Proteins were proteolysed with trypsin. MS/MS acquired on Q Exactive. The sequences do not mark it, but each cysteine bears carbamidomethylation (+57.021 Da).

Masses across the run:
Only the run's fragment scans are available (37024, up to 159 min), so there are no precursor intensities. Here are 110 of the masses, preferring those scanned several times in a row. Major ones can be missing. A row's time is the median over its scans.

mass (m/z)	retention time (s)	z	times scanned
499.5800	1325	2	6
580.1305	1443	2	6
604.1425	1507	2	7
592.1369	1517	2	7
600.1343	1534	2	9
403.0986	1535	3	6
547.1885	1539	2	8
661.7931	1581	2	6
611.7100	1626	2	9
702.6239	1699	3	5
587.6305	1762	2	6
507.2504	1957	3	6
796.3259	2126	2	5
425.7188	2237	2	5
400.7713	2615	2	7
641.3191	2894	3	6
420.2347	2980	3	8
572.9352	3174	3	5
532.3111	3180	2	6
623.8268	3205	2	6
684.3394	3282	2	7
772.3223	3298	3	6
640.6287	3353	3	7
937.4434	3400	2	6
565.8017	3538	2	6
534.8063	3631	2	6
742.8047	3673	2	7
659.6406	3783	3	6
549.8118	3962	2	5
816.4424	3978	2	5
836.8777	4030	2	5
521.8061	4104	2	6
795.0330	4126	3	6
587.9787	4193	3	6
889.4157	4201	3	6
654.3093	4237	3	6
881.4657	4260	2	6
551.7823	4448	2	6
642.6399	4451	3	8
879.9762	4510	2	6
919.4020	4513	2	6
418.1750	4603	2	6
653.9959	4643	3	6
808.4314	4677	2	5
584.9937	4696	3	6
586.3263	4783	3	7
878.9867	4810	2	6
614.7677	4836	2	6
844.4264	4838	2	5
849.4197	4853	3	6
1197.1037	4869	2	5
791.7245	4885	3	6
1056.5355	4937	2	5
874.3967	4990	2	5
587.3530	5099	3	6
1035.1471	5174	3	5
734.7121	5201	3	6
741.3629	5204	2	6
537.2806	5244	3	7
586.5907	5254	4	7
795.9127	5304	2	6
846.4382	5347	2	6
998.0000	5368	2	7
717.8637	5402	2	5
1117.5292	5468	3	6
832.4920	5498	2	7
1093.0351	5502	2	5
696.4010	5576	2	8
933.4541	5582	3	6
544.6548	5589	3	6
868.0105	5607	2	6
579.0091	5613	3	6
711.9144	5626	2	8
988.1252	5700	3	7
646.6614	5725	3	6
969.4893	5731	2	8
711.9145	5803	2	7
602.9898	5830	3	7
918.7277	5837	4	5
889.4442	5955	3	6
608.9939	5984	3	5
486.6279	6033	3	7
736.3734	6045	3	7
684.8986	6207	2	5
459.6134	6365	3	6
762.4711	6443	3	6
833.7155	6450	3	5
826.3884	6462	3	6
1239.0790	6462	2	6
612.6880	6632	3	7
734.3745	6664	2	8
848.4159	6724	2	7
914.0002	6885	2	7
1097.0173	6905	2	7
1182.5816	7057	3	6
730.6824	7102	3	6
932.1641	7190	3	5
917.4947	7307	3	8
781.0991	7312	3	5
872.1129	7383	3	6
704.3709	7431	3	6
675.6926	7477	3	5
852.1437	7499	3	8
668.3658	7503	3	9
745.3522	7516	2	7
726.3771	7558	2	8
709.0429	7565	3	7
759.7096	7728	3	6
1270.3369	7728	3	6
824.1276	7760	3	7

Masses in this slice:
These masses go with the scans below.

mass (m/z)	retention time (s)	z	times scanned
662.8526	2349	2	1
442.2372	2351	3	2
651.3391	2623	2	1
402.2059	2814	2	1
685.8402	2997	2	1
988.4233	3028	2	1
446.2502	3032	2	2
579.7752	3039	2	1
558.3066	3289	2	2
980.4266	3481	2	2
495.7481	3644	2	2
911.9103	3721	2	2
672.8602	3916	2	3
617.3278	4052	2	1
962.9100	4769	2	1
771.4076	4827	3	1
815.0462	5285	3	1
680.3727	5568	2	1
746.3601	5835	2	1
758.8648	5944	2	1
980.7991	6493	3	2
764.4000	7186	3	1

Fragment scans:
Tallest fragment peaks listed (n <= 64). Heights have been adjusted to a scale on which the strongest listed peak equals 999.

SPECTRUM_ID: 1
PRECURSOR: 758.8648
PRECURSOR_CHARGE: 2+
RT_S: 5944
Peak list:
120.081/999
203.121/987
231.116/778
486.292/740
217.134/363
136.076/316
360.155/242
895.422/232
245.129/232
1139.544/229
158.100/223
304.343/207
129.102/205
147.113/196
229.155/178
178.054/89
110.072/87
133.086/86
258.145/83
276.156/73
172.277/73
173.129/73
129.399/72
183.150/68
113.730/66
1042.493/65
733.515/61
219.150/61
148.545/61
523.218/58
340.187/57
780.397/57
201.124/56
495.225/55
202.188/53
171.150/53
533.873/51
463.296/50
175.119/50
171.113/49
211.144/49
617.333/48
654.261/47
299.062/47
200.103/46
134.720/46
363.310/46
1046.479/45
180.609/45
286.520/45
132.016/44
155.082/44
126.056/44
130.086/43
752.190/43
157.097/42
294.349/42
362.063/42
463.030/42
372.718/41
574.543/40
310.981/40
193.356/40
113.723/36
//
Explained peaks: 120.081: F immonium, 129.102: y1-H2O, 130.086: y1-NH3, 136.076: Y immonium, 147.113: y1, 183.150: PI-CO internal, 203.121: a2, 211.144: PI internal, 217.134: FP-CO internal, 231.116: b2, 245.129: FP internal, 258.145: y2-H2O, 276.156: y2, 340.187: PIE internal, 360.155: PFD internal, 486.292: y4, 523.218: PFDY internal, 617.333: y5, 654.261: PFDYM internal, 780.397: y6, 895.422: y7, 1042.493: y8, 1139.544: y9
ID: MVFPFDYMPIEK - 99%

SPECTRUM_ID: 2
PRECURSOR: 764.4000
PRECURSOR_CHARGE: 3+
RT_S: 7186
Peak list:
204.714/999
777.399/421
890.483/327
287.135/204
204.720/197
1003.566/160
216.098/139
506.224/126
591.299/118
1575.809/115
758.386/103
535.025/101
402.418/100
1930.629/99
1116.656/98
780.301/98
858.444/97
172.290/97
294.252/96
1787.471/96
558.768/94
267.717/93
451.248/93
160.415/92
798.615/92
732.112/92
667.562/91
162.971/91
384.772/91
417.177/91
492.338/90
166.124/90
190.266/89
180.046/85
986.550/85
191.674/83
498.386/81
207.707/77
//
Explained peaks: 216.098: b2, 287.135: b3, 591.299: y5, 777.399: y7, 890.483: y8, 986.550: y9-NH3, 1003.566: y9, 1116.656: y10
ID: TNAITAATEAACLILSVDETVK - 90%

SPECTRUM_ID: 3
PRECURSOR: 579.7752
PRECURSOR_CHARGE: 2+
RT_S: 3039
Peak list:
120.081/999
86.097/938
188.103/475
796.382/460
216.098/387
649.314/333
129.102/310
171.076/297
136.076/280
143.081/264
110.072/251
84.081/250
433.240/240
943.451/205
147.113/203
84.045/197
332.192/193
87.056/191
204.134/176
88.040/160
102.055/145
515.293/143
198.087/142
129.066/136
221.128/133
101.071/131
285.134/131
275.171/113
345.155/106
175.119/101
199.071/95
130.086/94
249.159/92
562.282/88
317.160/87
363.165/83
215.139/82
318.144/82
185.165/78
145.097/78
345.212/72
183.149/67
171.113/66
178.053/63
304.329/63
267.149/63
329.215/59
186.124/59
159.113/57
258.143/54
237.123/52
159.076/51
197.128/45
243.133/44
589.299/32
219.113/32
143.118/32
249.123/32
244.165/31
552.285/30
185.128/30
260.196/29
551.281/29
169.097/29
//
Explained peaks: 84.045: E-H2O immonium, 84.081: K-NH3 immonium, 87.056: a1, 101.071: GA-CO internal, 102.055: E immonium, 120.081: F immonium, 129.066: GA internal, 129.102: y1-H2O, 130.086: y1-NH3, 147.113: y1, 159.076: TG internal, 186.124: y2-H2O, 188.103: a2, 198.087: b2-H2O, 199.071: b2-NH3, 204.134: y2, 216.098: b2, 221.128: TF-CO internal, 249.123: TF internal, 258.143: y3-NH3, 275.171: y3, 332.192: y4, 345.155: b3-H2O, 363.165: b3, 433.240: y5, 562.282: y6, 649.314: y7, 796.382: y8, 943.451: y9
ID: NTFFSETGAGK - 99%

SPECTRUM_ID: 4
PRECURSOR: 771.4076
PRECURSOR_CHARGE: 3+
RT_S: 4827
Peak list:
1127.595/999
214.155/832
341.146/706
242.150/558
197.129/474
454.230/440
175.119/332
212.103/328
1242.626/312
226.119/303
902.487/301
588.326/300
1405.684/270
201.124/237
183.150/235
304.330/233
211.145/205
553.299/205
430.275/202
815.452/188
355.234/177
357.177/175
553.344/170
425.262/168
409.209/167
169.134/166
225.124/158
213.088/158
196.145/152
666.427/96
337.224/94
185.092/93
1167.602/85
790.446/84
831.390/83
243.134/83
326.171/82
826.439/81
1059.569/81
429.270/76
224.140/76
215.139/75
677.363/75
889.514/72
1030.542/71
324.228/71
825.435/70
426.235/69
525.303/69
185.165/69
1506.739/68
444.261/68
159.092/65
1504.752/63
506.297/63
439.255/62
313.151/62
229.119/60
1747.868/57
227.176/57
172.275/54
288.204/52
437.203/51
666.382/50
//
Explained peaks: 175.119: y1, 183.150: LP-CO internal, 185.092: DP-CO internal, 211.145: LP internal, 212.103: PN internal, 213.088: DP internal, 214.155: a2, 215.139: EL-CO internal, 224.140: b2-H2O, 225.124: b2-NH3, 226.119: PQ internal, 227.176: IL internal, 242.150: b2, 243.134: EL internal, 288.204: y2, 313.151: PQS internal, 324.228: ILP internal, 337.224: b3-H2O, 341.146: PNE internal, 355.234: b3, 357.177: NEL internal, 425.262: y3, 454.230: LPNE internal, 553.299: PNELV internal, 588.326: y4, 677.363: b6-H2O, 790.446: b7-H2O, 815.452: y6, 889.514: b8-H2O, 902.487: y7, 1030.542: y8, 1127.595: y9, 1167.602: b10-H2O, 1242.626: y10, 1405.684: y11, 1504.752: y12
ID: QILPNELVYDPQSNLYHIR - 99%

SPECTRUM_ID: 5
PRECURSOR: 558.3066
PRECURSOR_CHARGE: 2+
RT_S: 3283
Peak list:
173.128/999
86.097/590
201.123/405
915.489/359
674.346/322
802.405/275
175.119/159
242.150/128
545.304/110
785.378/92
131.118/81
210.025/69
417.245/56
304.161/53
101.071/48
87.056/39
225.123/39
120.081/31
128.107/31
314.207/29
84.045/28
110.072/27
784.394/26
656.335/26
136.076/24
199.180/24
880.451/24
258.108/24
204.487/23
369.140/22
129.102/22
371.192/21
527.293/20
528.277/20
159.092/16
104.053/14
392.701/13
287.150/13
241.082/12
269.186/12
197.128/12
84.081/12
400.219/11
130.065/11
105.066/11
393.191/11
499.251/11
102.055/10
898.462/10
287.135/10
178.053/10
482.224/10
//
Explained peaks: no assignments
ID: none found

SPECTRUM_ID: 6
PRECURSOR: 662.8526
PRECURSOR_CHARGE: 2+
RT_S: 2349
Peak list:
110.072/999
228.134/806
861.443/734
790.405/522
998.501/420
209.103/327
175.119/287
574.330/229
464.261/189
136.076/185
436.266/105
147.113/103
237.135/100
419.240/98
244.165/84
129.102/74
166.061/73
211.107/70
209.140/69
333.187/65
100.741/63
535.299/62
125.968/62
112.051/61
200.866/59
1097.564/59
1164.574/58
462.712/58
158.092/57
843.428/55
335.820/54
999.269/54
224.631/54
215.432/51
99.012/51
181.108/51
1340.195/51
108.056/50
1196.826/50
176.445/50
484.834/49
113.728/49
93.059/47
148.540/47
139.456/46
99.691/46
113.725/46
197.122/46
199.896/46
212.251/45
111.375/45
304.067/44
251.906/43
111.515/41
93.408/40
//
Explained peaks: 110.072: H immonium, 158.092: y1-NH3, 175.119: y1, 181.108: HA-CO internal, 209.103: HA internal, 209.140: VH-CO internal, 211.107: b2-NH3, 228.134: b2, 237.135: VH internal, 333.187: y3, 436.266: a4, 464.261: b4, 535.299: b5, 574.330: y5, 790.405: y7, 843.428: y8-H2O, 861.443: y8, 998.501: y9, 1097.564: y10
ID: LNVHATDQISAR - 99%

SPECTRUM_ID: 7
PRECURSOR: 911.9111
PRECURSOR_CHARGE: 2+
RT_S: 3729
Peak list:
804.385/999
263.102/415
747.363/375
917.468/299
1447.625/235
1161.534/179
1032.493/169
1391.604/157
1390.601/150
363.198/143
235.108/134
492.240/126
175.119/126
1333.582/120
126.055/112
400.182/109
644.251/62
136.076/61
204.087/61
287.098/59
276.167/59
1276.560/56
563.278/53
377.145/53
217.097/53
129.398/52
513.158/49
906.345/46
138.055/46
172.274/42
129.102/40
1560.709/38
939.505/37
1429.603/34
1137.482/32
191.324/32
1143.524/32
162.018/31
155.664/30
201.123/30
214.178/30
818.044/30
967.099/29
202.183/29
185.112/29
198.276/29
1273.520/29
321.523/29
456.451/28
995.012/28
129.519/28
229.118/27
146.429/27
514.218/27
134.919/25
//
Explained peaks: 175.119: y1, 201.123: DL-CO internal, 229.118: DL internal, 235.108: a2, 263.102: b2, 276.167: y2, 287.098: GGGD internal, 363.198: y3, 492.240: y4, 563.278: y5, 747.363: y7, 804.385: y8, 906.345: b9, 917.468: y9, 1032.493: y10, 1143.524: y11-H2O, 1161.534: y11, 1276.560: y12, 1333.582: y13, 1390.601: y14, 1391.604: y14 isotope, 1429.603: y15-H2O, 1447.625: y15, 1560.709: y16
ID: FDLGGGDEDLGPSAESTR - 99%

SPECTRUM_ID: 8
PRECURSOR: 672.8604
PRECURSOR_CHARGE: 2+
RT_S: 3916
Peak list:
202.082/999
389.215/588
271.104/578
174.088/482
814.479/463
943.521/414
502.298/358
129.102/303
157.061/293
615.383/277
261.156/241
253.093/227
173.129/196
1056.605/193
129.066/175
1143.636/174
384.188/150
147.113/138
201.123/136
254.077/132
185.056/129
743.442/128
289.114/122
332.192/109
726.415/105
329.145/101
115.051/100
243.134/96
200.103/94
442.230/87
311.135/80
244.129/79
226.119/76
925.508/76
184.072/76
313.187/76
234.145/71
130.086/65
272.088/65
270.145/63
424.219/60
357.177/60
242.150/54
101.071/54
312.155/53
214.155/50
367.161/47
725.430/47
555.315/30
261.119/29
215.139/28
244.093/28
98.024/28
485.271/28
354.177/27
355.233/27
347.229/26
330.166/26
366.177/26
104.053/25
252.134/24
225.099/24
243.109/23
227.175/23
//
Explained peaks: 101.071: Q immonium, 129.066: GA internal, 129.102: y1-H2O, 130.086: y1-NH3, 147.113: y1, 173.129: SL-CO internal, 174.088: a2, 184.072: b2-H2O, 185.056: b2-NH3, 200.103: AQ internal, 201.123: SL internal, 202.082: b2, 214.155: QL-CO internal, 215.139: LE-CO internal, 227.175: LL internal, 242.150: QL internal, 243.109: GAN internal, 243.134: LE internal, 244.129: y2-NH3, 261.119: a3, 261.156: y2, 271.104: b3-H2O, 272.088: b3-NH3, 289.114: b3, 311.135: EAQ-H2O internal, 312.155: SLE-H2O internal, 313.187: AQL internal, 329.145: EAQ internal, 330.166: SLE internal, 332.192: y3, 355.233: QLL internal, 384.188: b4-H2O, 389.215: y4, 442.230: LEAQ internal, 485.271: y5-NH3, 502.298: y5, 615.383: y6, 726.415: y7-NH3, 743.442: y7, 814.479: y8, 925.508: y9-H2O, 943.521: y9, 1056.605: y10, 1143.636: y11
ID: NSSLEAQLLGANK - 99%

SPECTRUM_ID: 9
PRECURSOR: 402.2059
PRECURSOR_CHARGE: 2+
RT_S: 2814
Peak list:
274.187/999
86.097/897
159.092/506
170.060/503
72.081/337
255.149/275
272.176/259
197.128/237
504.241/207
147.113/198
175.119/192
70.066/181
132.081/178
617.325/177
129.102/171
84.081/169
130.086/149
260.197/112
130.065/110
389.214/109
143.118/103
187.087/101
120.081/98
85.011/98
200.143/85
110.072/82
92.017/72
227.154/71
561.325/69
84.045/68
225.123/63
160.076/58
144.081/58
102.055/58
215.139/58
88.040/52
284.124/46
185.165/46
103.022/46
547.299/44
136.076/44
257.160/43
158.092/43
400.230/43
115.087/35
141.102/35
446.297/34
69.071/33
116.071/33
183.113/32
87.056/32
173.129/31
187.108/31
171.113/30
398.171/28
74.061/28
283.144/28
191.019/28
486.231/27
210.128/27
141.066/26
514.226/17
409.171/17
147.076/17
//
Explained peaks: no assignments
ID: not identified

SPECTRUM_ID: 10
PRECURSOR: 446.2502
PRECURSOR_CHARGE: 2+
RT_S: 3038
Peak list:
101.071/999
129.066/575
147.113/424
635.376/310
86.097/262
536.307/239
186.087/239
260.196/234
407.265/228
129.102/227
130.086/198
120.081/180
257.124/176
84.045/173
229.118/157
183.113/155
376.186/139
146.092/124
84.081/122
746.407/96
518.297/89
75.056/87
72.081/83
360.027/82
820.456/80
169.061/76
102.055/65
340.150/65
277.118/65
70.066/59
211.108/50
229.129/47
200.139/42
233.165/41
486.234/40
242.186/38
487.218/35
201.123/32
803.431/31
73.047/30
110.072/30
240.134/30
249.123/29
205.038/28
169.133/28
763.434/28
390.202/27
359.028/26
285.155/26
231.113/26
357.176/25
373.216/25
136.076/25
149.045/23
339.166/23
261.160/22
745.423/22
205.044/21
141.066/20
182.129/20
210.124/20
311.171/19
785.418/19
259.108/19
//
Explained peaks: 72.081: V immonium, 84.045: E-H2O immonium, 84.081: K-NH3 immonium, 86.097: L/I immonium, 101.071: a2, 102.055: E immonium, 120.081: F immonium, 129.066: b2, 129.102: y1-H2O, 130.086: y1-NH3, 147.113: y1, 186.087: GQ internal, 201.123: VE-CO internal, 211.108: VE-H2O internal, 229.118: VE internal, 229.129: a3, 233.165: FL-CO internal, 242.186: y2-H2O, 249.123: EF-CO internal, 257.124: b3, 259.108: EF-H2O internal, 260.196: y2, 261.160: FL internal, 277.118: EF internal, 285.155: GQV internal, 339.166: b4-NH3, 357.176: QVE internal, 373.216: y6-H2O^2+, 376.186: VEF internal, 390.202: EFL internal, 407.265: y3, 518.297: y4-H2O, 536.307: y4, 635.376: y5, 745.423: y6-H2O, 746.407: y6-NH3, 763.434: y6, 803.431: y7-NH3, 820.456: y7
ID: AGQVEFLK - 99%

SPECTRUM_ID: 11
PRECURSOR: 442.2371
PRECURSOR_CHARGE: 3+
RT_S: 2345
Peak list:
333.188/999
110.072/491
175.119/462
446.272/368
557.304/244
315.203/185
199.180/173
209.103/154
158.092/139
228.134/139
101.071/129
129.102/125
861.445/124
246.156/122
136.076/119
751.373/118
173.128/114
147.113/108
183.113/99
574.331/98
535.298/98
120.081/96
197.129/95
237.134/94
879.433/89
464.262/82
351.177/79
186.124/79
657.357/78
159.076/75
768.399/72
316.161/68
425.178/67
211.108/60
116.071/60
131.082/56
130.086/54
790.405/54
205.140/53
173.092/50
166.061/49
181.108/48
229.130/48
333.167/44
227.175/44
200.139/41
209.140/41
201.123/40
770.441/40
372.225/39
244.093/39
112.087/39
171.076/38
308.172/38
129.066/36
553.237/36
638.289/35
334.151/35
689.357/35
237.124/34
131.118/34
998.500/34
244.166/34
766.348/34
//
Same neutral mass as scan 6, at another charge and at about the same time. The peaks in common include scan 6's b4, b5, y1, y3, y5, y7, y8 and y9.
Explained peaks: 101.071: Q immonium, 110.072: H immonium, 112.087: R-NH3 immonium, 131.082: SA-CO internal, 158.092: y1-NH3, 159.076: SA internal, 173.092: AT internal, 173.128: IS-CO internal, 175.119: y1, 181.108: HA-CO internal, 183.113: IS-H2O internal, 200.139: a2, 201.123: IS internal, 209.103: HA internal, 209.140: VH-CO internal, 211.108: b2-NH3, 228.134: b2, 229.130: y2-NH3, 237.134: VH internal, 244.093: DQ internal, 246.156: y2, 308.172: VHA internal, 316.161: y3-NH3, 333.188: y3, 351.177: NVH internal, 425.178: HATD internal, 446.272: y4, 464.262: b4, 535.298: b5, 557.304: y5-NH3, 574.331: y5, 689.357: y6, 751.373: b7, 790.405: y7, 861.445: y8, 879.433: b8, 998.500: y9
ID: LNVHATDQISAR - 99%

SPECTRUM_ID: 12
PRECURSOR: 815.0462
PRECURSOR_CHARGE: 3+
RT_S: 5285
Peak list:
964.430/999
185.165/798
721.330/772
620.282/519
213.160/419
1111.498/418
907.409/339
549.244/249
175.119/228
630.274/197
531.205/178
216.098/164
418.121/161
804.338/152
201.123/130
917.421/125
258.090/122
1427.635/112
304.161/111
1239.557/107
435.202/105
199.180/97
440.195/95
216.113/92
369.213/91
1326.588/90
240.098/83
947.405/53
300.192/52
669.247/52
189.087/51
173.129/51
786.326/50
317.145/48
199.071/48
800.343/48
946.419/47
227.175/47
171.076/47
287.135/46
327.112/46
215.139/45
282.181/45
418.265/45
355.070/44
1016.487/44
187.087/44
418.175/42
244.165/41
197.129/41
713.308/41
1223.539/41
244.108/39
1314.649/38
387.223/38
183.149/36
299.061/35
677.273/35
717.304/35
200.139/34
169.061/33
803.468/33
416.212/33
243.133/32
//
Explained peaks: 171.076: TS-H2O internal, 173.129: VT-CO internal, 175.119: y1, 185.165: a2, 189.087: TS internal, 201.123: VT internal, 213.160: b2, 216.098: SQ internal, 216.113: GW-CO internal, 244.108: GW internal, 258.090: PC internal, 282.181: b3-H2O, 287.135: y2-NH3, 300.192: b3, 304.161: y2, 317.145: TSQ internal, 369.213: b4-H2O, 387.223: b4, 416.212: VTSQ internal, 418.121: PCC internal, 418.175: y3-NH3, 435.202: y3, 531.205: PCCI internal, 549.244: y4, 620.282: y5, 630.274: PCCIV internal, 721.330: y6, 786.326: b7-H2O, 804.338: b7, 907.409: y7, 917.421: b8, 946.419: y8-H2O, 947.405: y8-NH3, 964.430: y8, 1016.487: b9, 1111.498: y9, 1239.557: y10, 1326.588: y11, 1427.635: y12
ID: LVSSPCCIVTSQFGWTANMER - 99%

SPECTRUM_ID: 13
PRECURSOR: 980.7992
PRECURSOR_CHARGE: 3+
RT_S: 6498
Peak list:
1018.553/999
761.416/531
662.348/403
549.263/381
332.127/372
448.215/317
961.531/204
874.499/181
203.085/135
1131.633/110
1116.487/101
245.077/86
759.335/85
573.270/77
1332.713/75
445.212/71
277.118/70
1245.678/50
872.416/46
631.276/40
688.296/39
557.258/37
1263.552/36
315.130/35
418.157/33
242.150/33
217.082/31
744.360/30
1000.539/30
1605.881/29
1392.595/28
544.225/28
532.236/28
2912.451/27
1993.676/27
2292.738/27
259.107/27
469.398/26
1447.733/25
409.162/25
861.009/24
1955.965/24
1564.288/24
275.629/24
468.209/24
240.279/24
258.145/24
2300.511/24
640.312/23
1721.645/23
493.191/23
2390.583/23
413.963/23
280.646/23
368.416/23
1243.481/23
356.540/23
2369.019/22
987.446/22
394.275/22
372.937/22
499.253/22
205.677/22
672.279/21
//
Explained peaks: 203.085: b2, 217.082: TD internal, 242.150: LQ internal, 245.077: DE internal, 258.145: IGS internal, 259.107: EF-H2O internal, 277.118: EF internal, 315.130: QDA internal, 332.127: b3, 418.157: TDSN internal, 445.212: b4, 448.215: y4, 493.191: FETD internal, 532.236: y5-NH3, 549.263: y5, 573.270: b5, 662.348: y6, 688.296: b6, 759.335: b7, 761.416: y7, 872.416: b8, 874.499: y8, 961.531: y9, 987.446: b9, 1000.539: y10-H2O, 1018.553: y10, 1116.487: b10, 1131.633: y11, 1245.678: y12, 1263.552: b11, 1332.713: y13, 1392.595: b12, 1447.733: y14
ID: MAELQDALDEFETDSNIGSIVITGSER - 99%

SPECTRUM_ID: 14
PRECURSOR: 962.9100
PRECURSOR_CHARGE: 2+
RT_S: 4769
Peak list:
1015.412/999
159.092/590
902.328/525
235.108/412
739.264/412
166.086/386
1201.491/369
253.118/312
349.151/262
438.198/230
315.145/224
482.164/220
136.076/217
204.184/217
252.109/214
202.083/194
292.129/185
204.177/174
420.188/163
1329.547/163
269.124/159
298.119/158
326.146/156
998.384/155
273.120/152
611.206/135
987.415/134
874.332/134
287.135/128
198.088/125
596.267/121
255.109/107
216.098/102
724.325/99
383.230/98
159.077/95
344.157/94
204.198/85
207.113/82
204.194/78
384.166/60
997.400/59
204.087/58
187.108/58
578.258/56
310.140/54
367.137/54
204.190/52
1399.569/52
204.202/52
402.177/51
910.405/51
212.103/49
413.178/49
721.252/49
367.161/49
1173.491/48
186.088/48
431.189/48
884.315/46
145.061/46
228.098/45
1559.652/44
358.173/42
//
Explained peaks: 136.076: Y immonium, 145.061: GS internal, 159.077: SA internal, 159.092: W immonium, 166.086: y1, 186.088: AGG internal, 198.088: QS-H2O internal, 202.083: GGS internal, 216.098: QS internal, 235.108: y2-H2O, 252.109: b2, 253.118: y2, 269.124: QSA-H2O internal, 273.120: AGGS internal, 287.135: QSA internal, 292.129: y3-H2O, 310.140: y3, 315.145: WQ internal, 349.151: y4-H2O, 358.173: QSAA internal, 367.137: b3, 367.161: y4, 384.166: WQS-H2O internal, 402.177: WQS internal, 420.188: y5-H2O, 438.198: y5, 482.164: b4, 578.258: y7-H2O, 596.267: y7, 611.206: b5, 721.252: b6-H2O, 724.325: y8, 739.264: b6, 874.332: a7, 884.315: b7-H2O, 902.328: b7, 910.405: y9, 987.415: a8, 997.400: b8-H2O, 998.384: b8-NH3, 1015.412: b8, 1173.491: a9, 1201.491: b9, 1329.547: b10
ID: HNDDEQYLWQSAAGGSF - 99%

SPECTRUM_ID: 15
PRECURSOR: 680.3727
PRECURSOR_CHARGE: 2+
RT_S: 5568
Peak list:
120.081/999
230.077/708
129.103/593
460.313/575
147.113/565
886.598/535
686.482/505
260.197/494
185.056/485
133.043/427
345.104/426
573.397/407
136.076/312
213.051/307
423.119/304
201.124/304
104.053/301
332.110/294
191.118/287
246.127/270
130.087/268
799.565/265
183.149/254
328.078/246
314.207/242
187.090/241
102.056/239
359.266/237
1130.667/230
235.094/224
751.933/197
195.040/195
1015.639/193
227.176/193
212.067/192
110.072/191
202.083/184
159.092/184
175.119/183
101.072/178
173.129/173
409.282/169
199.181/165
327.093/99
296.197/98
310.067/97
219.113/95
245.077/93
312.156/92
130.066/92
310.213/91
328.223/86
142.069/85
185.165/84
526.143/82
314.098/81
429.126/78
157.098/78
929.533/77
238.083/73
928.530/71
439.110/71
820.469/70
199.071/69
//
Explained peaks: 102.056: E immonium, 129.103: y1-H2O, 130.087: y1-NH3, 147.113: y1, 173.129: SL-CO internal, 199.181: LL-CO internal, 201.124: SL internal, 202.083: a2, 212.067: b2-H2O, 213.051: b2-NH3, 227.176: LL internal, 230.077: b2, 245.077: DE internal, 260.197: y2, 296.197: SLL-H2O internal, 310.213: LLT-H2O internal, 314.098: DES-H2O internal, 314.207: SLL internal, 327.093: b3-H2O, 328.078: b3-NH3, 328.223: LLT internal, 332.110: DES internal, 345.104: b3, 359.266: y3, 460.313: y4, 573.397: y5, 686.482: y6, 799.565: y7, 886.598: y8, 1015.639: y9, 1130.667: y10
ID: DNDESLLLTVLK - 99%

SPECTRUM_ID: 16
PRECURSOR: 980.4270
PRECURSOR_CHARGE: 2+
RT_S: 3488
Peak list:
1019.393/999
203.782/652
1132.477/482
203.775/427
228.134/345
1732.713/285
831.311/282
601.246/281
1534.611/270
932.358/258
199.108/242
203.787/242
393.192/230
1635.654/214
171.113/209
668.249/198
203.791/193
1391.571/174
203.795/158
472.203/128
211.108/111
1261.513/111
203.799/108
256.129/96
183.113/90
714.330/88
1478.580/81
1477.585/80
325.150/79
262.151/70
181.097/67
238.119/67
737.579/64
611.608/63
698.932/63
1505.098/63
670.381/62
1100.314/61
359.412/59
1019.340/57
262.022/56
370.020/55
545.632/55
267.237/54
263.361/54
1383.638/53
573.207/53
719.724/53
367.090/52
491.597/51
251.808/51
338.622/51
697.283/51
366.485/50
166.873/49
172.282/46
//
Explained peaks: 171.113: PT-CO internal, 181.097: PT-H2O internal, 199.108: PT internal, 211.108: b2-NH3, 228.134: b2, 238.119: PTG-H2O internal, 256.129: PTG internal, 262.151: y2, 393.192: y3, 472.203: PTGSE internal, 601.246: PTGSEE internal, 668.249: y5, 831.311: y6, 932.358: y7, 1019.393: y8, 1132.477: y9, 1261.513: y10, 1477.585: y12, 1478.580: y12 isotope, 1534.611: y13, 1635.654: y14, 1732.713: y15
ID: LNPTGSEEISTYCDMSR - 50% / INPTGSEEISTYCDMSR - 50%
These differ only by I and L, which have the same mass.

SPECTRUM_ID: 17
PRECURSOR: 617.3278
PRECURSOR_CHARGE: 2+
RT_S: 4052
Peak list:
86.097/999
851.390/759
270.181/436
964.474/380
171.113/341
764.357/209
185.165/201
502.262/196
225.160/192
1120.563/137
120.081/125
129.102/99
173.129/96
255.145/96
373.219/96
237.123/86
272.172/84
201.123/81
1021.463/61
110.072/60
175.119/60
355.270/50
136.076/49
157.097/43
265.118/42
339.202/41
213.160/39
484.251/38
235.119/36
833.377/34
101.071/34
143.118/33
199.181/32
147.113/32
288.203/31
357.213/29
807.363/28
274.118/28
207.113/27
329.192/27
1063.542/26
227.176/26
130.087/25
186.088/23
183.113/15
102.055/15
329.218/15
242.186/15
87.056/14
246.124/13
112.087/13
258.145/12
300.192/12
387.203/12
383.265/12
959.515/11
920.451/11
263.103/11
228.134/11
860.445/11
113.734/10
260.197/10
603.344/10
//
Explained peaks: 86.097: L/I immonium, 102.055: E immonium, 112.087: R-NH3 immonium, 120.081: F immonium, 129.102: GV-CO internal, 143.118: a2, 157.097: GV internal, 171.113: b2, 173.129: IS-CO internal, 175.119: y1, 183.113: IS-H2O internal, 185.165: VI-CO internal, 201.123: IS internal, 213.160: VI internal, 242.186: a3, 255.145: y2-NH3, 263.103: FD internal, 270.181: b3, 272.172: y2, 300.192: VIS internal, 355.270: a4, 357.213: GVIS internal, 373.219: y3, 383.265: b4, 484.251: y4-H2O, 502.262: y4, 764.357: y6, 833.377: y7-H2O, 851.390: y7, 964.474: y8, 1063.542: y9, 1120.563: y10
ID: IGVISFDETPR - 99%

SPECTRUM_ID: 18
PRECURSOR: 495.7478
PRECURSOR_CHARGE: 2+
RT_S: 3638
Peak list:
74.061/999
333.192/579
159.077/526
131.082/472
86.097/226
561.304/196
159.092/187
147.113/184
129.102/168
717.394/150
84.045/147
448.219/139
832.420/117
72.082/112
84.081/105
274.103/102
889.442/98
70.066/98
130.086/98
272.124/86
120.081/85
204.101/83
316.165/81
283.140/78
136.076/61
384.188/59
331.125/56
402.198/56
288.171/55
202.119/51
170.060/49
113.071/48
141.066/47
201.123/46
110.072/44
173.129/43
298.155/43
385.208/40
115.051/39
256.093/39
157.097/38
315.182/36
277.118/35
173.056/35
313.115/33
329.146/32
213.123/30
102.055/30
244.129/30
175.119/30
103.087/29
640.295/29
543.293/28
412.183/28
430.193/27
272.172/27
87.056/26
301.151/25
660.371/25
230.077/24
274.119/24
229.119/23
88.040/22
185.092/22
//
Explained peaks: 72.082: V immonium, 74.061: a1, 84.081: K-NH3 immonium, 86.097: L/I immonium, 88.040: D immonium, 129.102: y1-H2O, 130.086: y1-NH3, 131.082: a2, 141.066: b2-H2O, 147.113: y1, 157.097: GV internal, 159.077: b2, 159.092: W immonium, 173.056: GD internal, 201.123: LD-CO internal, 229.119: LD internal, 230.077: GDG internal, 256.093: b3-H2O, 272.124: DGV internal, 274.103: b3, 313.115: b4-H2O, 315.182: y2-H2O, 316.165: y2-NH3, 329.146: GDGV internal, 331.125: b4, 333.192: y2, 385.208: DGVL internal, 402.198: a5, 412.183: b5-H2O, 430.193: b5, 448.219: y3, 543.293: y4-H2O, 561.304: y4, 640.295: b7-H2O, 660.371: y5, 717.394: y6, 832.420: y7, 889.442: y8
ID: TGDGVLDWK - 99%

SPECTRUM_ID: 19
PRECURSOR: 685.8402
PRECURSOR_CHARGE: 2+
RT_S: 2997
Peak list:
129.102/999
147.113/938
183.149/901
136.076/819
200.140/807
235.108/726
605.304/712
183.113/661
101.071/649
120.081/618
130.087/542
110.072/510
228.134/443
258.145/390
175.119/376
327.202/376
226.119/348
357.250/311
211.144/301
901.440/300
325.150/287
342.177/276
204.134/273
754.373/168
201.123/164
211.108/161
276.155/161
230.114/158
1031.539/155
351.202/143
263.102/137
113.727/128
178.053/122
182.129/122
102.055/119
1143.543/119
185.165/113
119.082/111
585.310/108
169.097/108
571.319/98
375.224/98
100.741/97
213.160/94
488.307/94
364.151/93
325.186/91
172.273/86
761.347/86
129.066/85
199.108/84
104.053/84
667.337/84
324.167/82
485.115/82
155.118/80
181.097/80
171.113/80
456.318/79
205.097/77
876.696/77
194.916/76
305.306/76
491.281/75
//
Explained peaks: 101.071: a1, 120.081: F immonium, 129.102: y1-H2O, 130.087: y1-NH3, 147.113: y1, 200.140: a2, 204.134: y2, 211.108: b2-NH3, 228.134: b2, 324.167: b3-H2O, 325.150: b3-NH3, 342.177: b3, 351.202: y3, 667.337: y6, 754.373: y7, 901.440: y8, 1143.543: y10
ID: QVNQFSTQSFGK - 99%

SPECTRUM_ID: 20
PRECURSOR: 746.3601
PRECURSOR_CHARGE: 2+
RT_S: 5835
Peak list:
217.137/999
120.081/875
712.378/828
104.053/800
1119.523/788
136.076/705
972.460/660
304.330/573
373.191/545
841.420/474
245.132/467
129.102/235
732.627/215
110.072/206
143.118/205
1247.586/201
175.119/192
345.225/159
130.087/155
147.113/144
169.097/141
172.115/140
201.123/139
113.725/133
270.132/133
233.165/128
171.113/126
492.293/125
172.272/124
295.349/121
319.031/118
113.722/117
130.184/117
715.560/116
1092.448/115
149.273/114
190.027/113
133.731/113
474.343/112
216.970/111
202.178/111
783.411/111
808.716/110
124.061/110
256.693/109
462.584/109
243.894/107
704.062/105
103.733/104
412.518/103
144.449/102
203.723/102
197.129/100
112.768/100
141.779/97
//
Explained peaks: 104.053: M immonium, 120.081: F immonium, 136.076: Y immonium, 143.118: GI-CO internal, 171.113: GI internal, 175.119: y1, 217.137: a2, 245.132: b2, 345.225: y3, 373.191: b3, 492.293: y4, 712.378: y6, 841.420: y7, 972.460: y8, 1119.523: y9, 1247.586: y10
ID: MLQFMEGYFGIR - 99%

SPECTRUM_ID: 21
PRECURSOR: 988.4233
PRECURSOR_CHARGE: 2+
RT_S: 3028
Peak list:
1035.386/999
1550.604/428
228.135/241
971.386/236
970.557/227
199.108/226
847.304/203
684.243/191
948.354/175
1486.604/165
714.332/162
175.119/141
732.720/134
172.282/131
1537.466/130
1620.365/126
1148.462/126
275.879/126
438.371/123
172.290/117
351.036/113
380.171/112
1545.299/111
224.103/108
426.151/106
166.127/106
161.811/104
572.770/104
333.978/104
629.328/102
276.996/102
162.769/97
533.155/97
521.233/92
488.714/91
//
Explained peaks: 175.119: y1, 199.108: PT internal, 228.135: b2, 684.243: y5, 847.304: y6, 948.354: y7, 971.386: y8-CH4SO, 1035.386: y8, 1148.462: y9, 1486.604: y13-CH4SO, 1550.604: y13
ID: LNPTGSEEISTYCDM[Oxidation]SR - 50% / INPTGSEEISTYCDM[Oxidation]SR - 50%
These differ only by I and L, which have the same mass.

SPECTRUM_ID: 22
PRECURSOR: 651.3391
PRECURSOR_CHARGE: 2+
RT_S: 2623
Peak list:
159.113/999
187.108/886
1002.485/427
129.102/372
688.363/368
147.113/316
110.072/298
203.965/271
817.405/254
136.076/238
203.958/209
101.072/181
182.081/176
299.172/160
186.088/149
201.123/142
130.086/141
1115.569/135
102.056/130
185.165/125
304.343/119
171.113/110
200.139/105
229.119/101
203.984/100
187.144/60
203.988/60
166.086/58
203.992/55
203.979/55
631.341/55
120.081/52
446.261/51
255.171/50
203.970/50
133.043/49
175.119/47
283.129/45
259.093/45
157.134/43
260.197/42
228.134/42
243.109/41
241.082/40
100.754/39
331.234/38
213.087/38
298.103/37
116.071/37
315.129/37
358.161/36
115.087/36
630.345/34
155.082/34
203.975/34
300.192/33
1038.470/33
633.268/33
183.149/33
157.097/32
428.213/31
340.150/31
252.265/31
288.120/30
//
Explained peaks: 101.072: Q immonium, 102.056: E immonium, 129.102: y1-H2O, 130.086: y1-NH3, 147.113: y1, 159.113: a2, 171.113: LG internal, 186.088: GQ internal, 187.108: b2, 243.109: GGQ internal, 260.197: y2, 299.172: LGQ internal, 300.192: b3, 315.129: GQE internal, 331.234: y3, 428.213: LGQE internal, 446.261: y4, 631.341: y6, 688.363: y7, 817.405: y8, 1002.485: y10, 1115.569: y11
ID: SVLGQEGGQDAIK - 99%

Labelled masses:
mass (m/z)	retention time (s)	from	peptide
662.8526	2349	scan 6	LNVHATDQISAR
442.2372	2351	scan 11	LNVHATDQISAR
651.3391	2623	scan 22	SVLGQEGGQDAIK
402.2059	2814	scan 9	unknown
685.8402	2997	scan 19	QVNQFSTQSFGK
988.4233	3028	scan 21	LNPTGSEEISTYCDM[Oxidation]SR (I or L uncertain)
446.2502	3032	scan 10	AGQVEFLK
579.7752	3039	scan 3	NTFFSETGAGK
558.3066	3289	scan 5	unknown
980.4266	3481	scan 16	LNPTGSEEISTYCDMSR (I or L uncertain)
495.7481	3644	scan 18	TGDGVLDWK
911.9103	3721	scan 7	FDLGGGDEDLGPSAESTR
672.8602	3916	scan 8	NSSLEAQLLGANK
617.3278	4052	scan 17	IGVISFDETPR
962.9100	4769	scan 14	HNDDEQYLWQSAAGGSF
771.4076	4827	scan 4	QILPNELVYDPQSNLYHIR
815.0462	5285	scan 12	LVSSPCCIVTSQFGWTANMER
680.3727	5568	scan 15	DNDESLLLTVLK
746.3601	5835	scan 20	MLQFMEGYFGIR
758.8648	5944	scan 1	MVFPFDYMPIEK
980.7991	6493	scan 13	MAELQDALDEFETDSNIGSIVITGSER
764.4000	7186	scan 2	TNAITAATEAACLILSVDETVK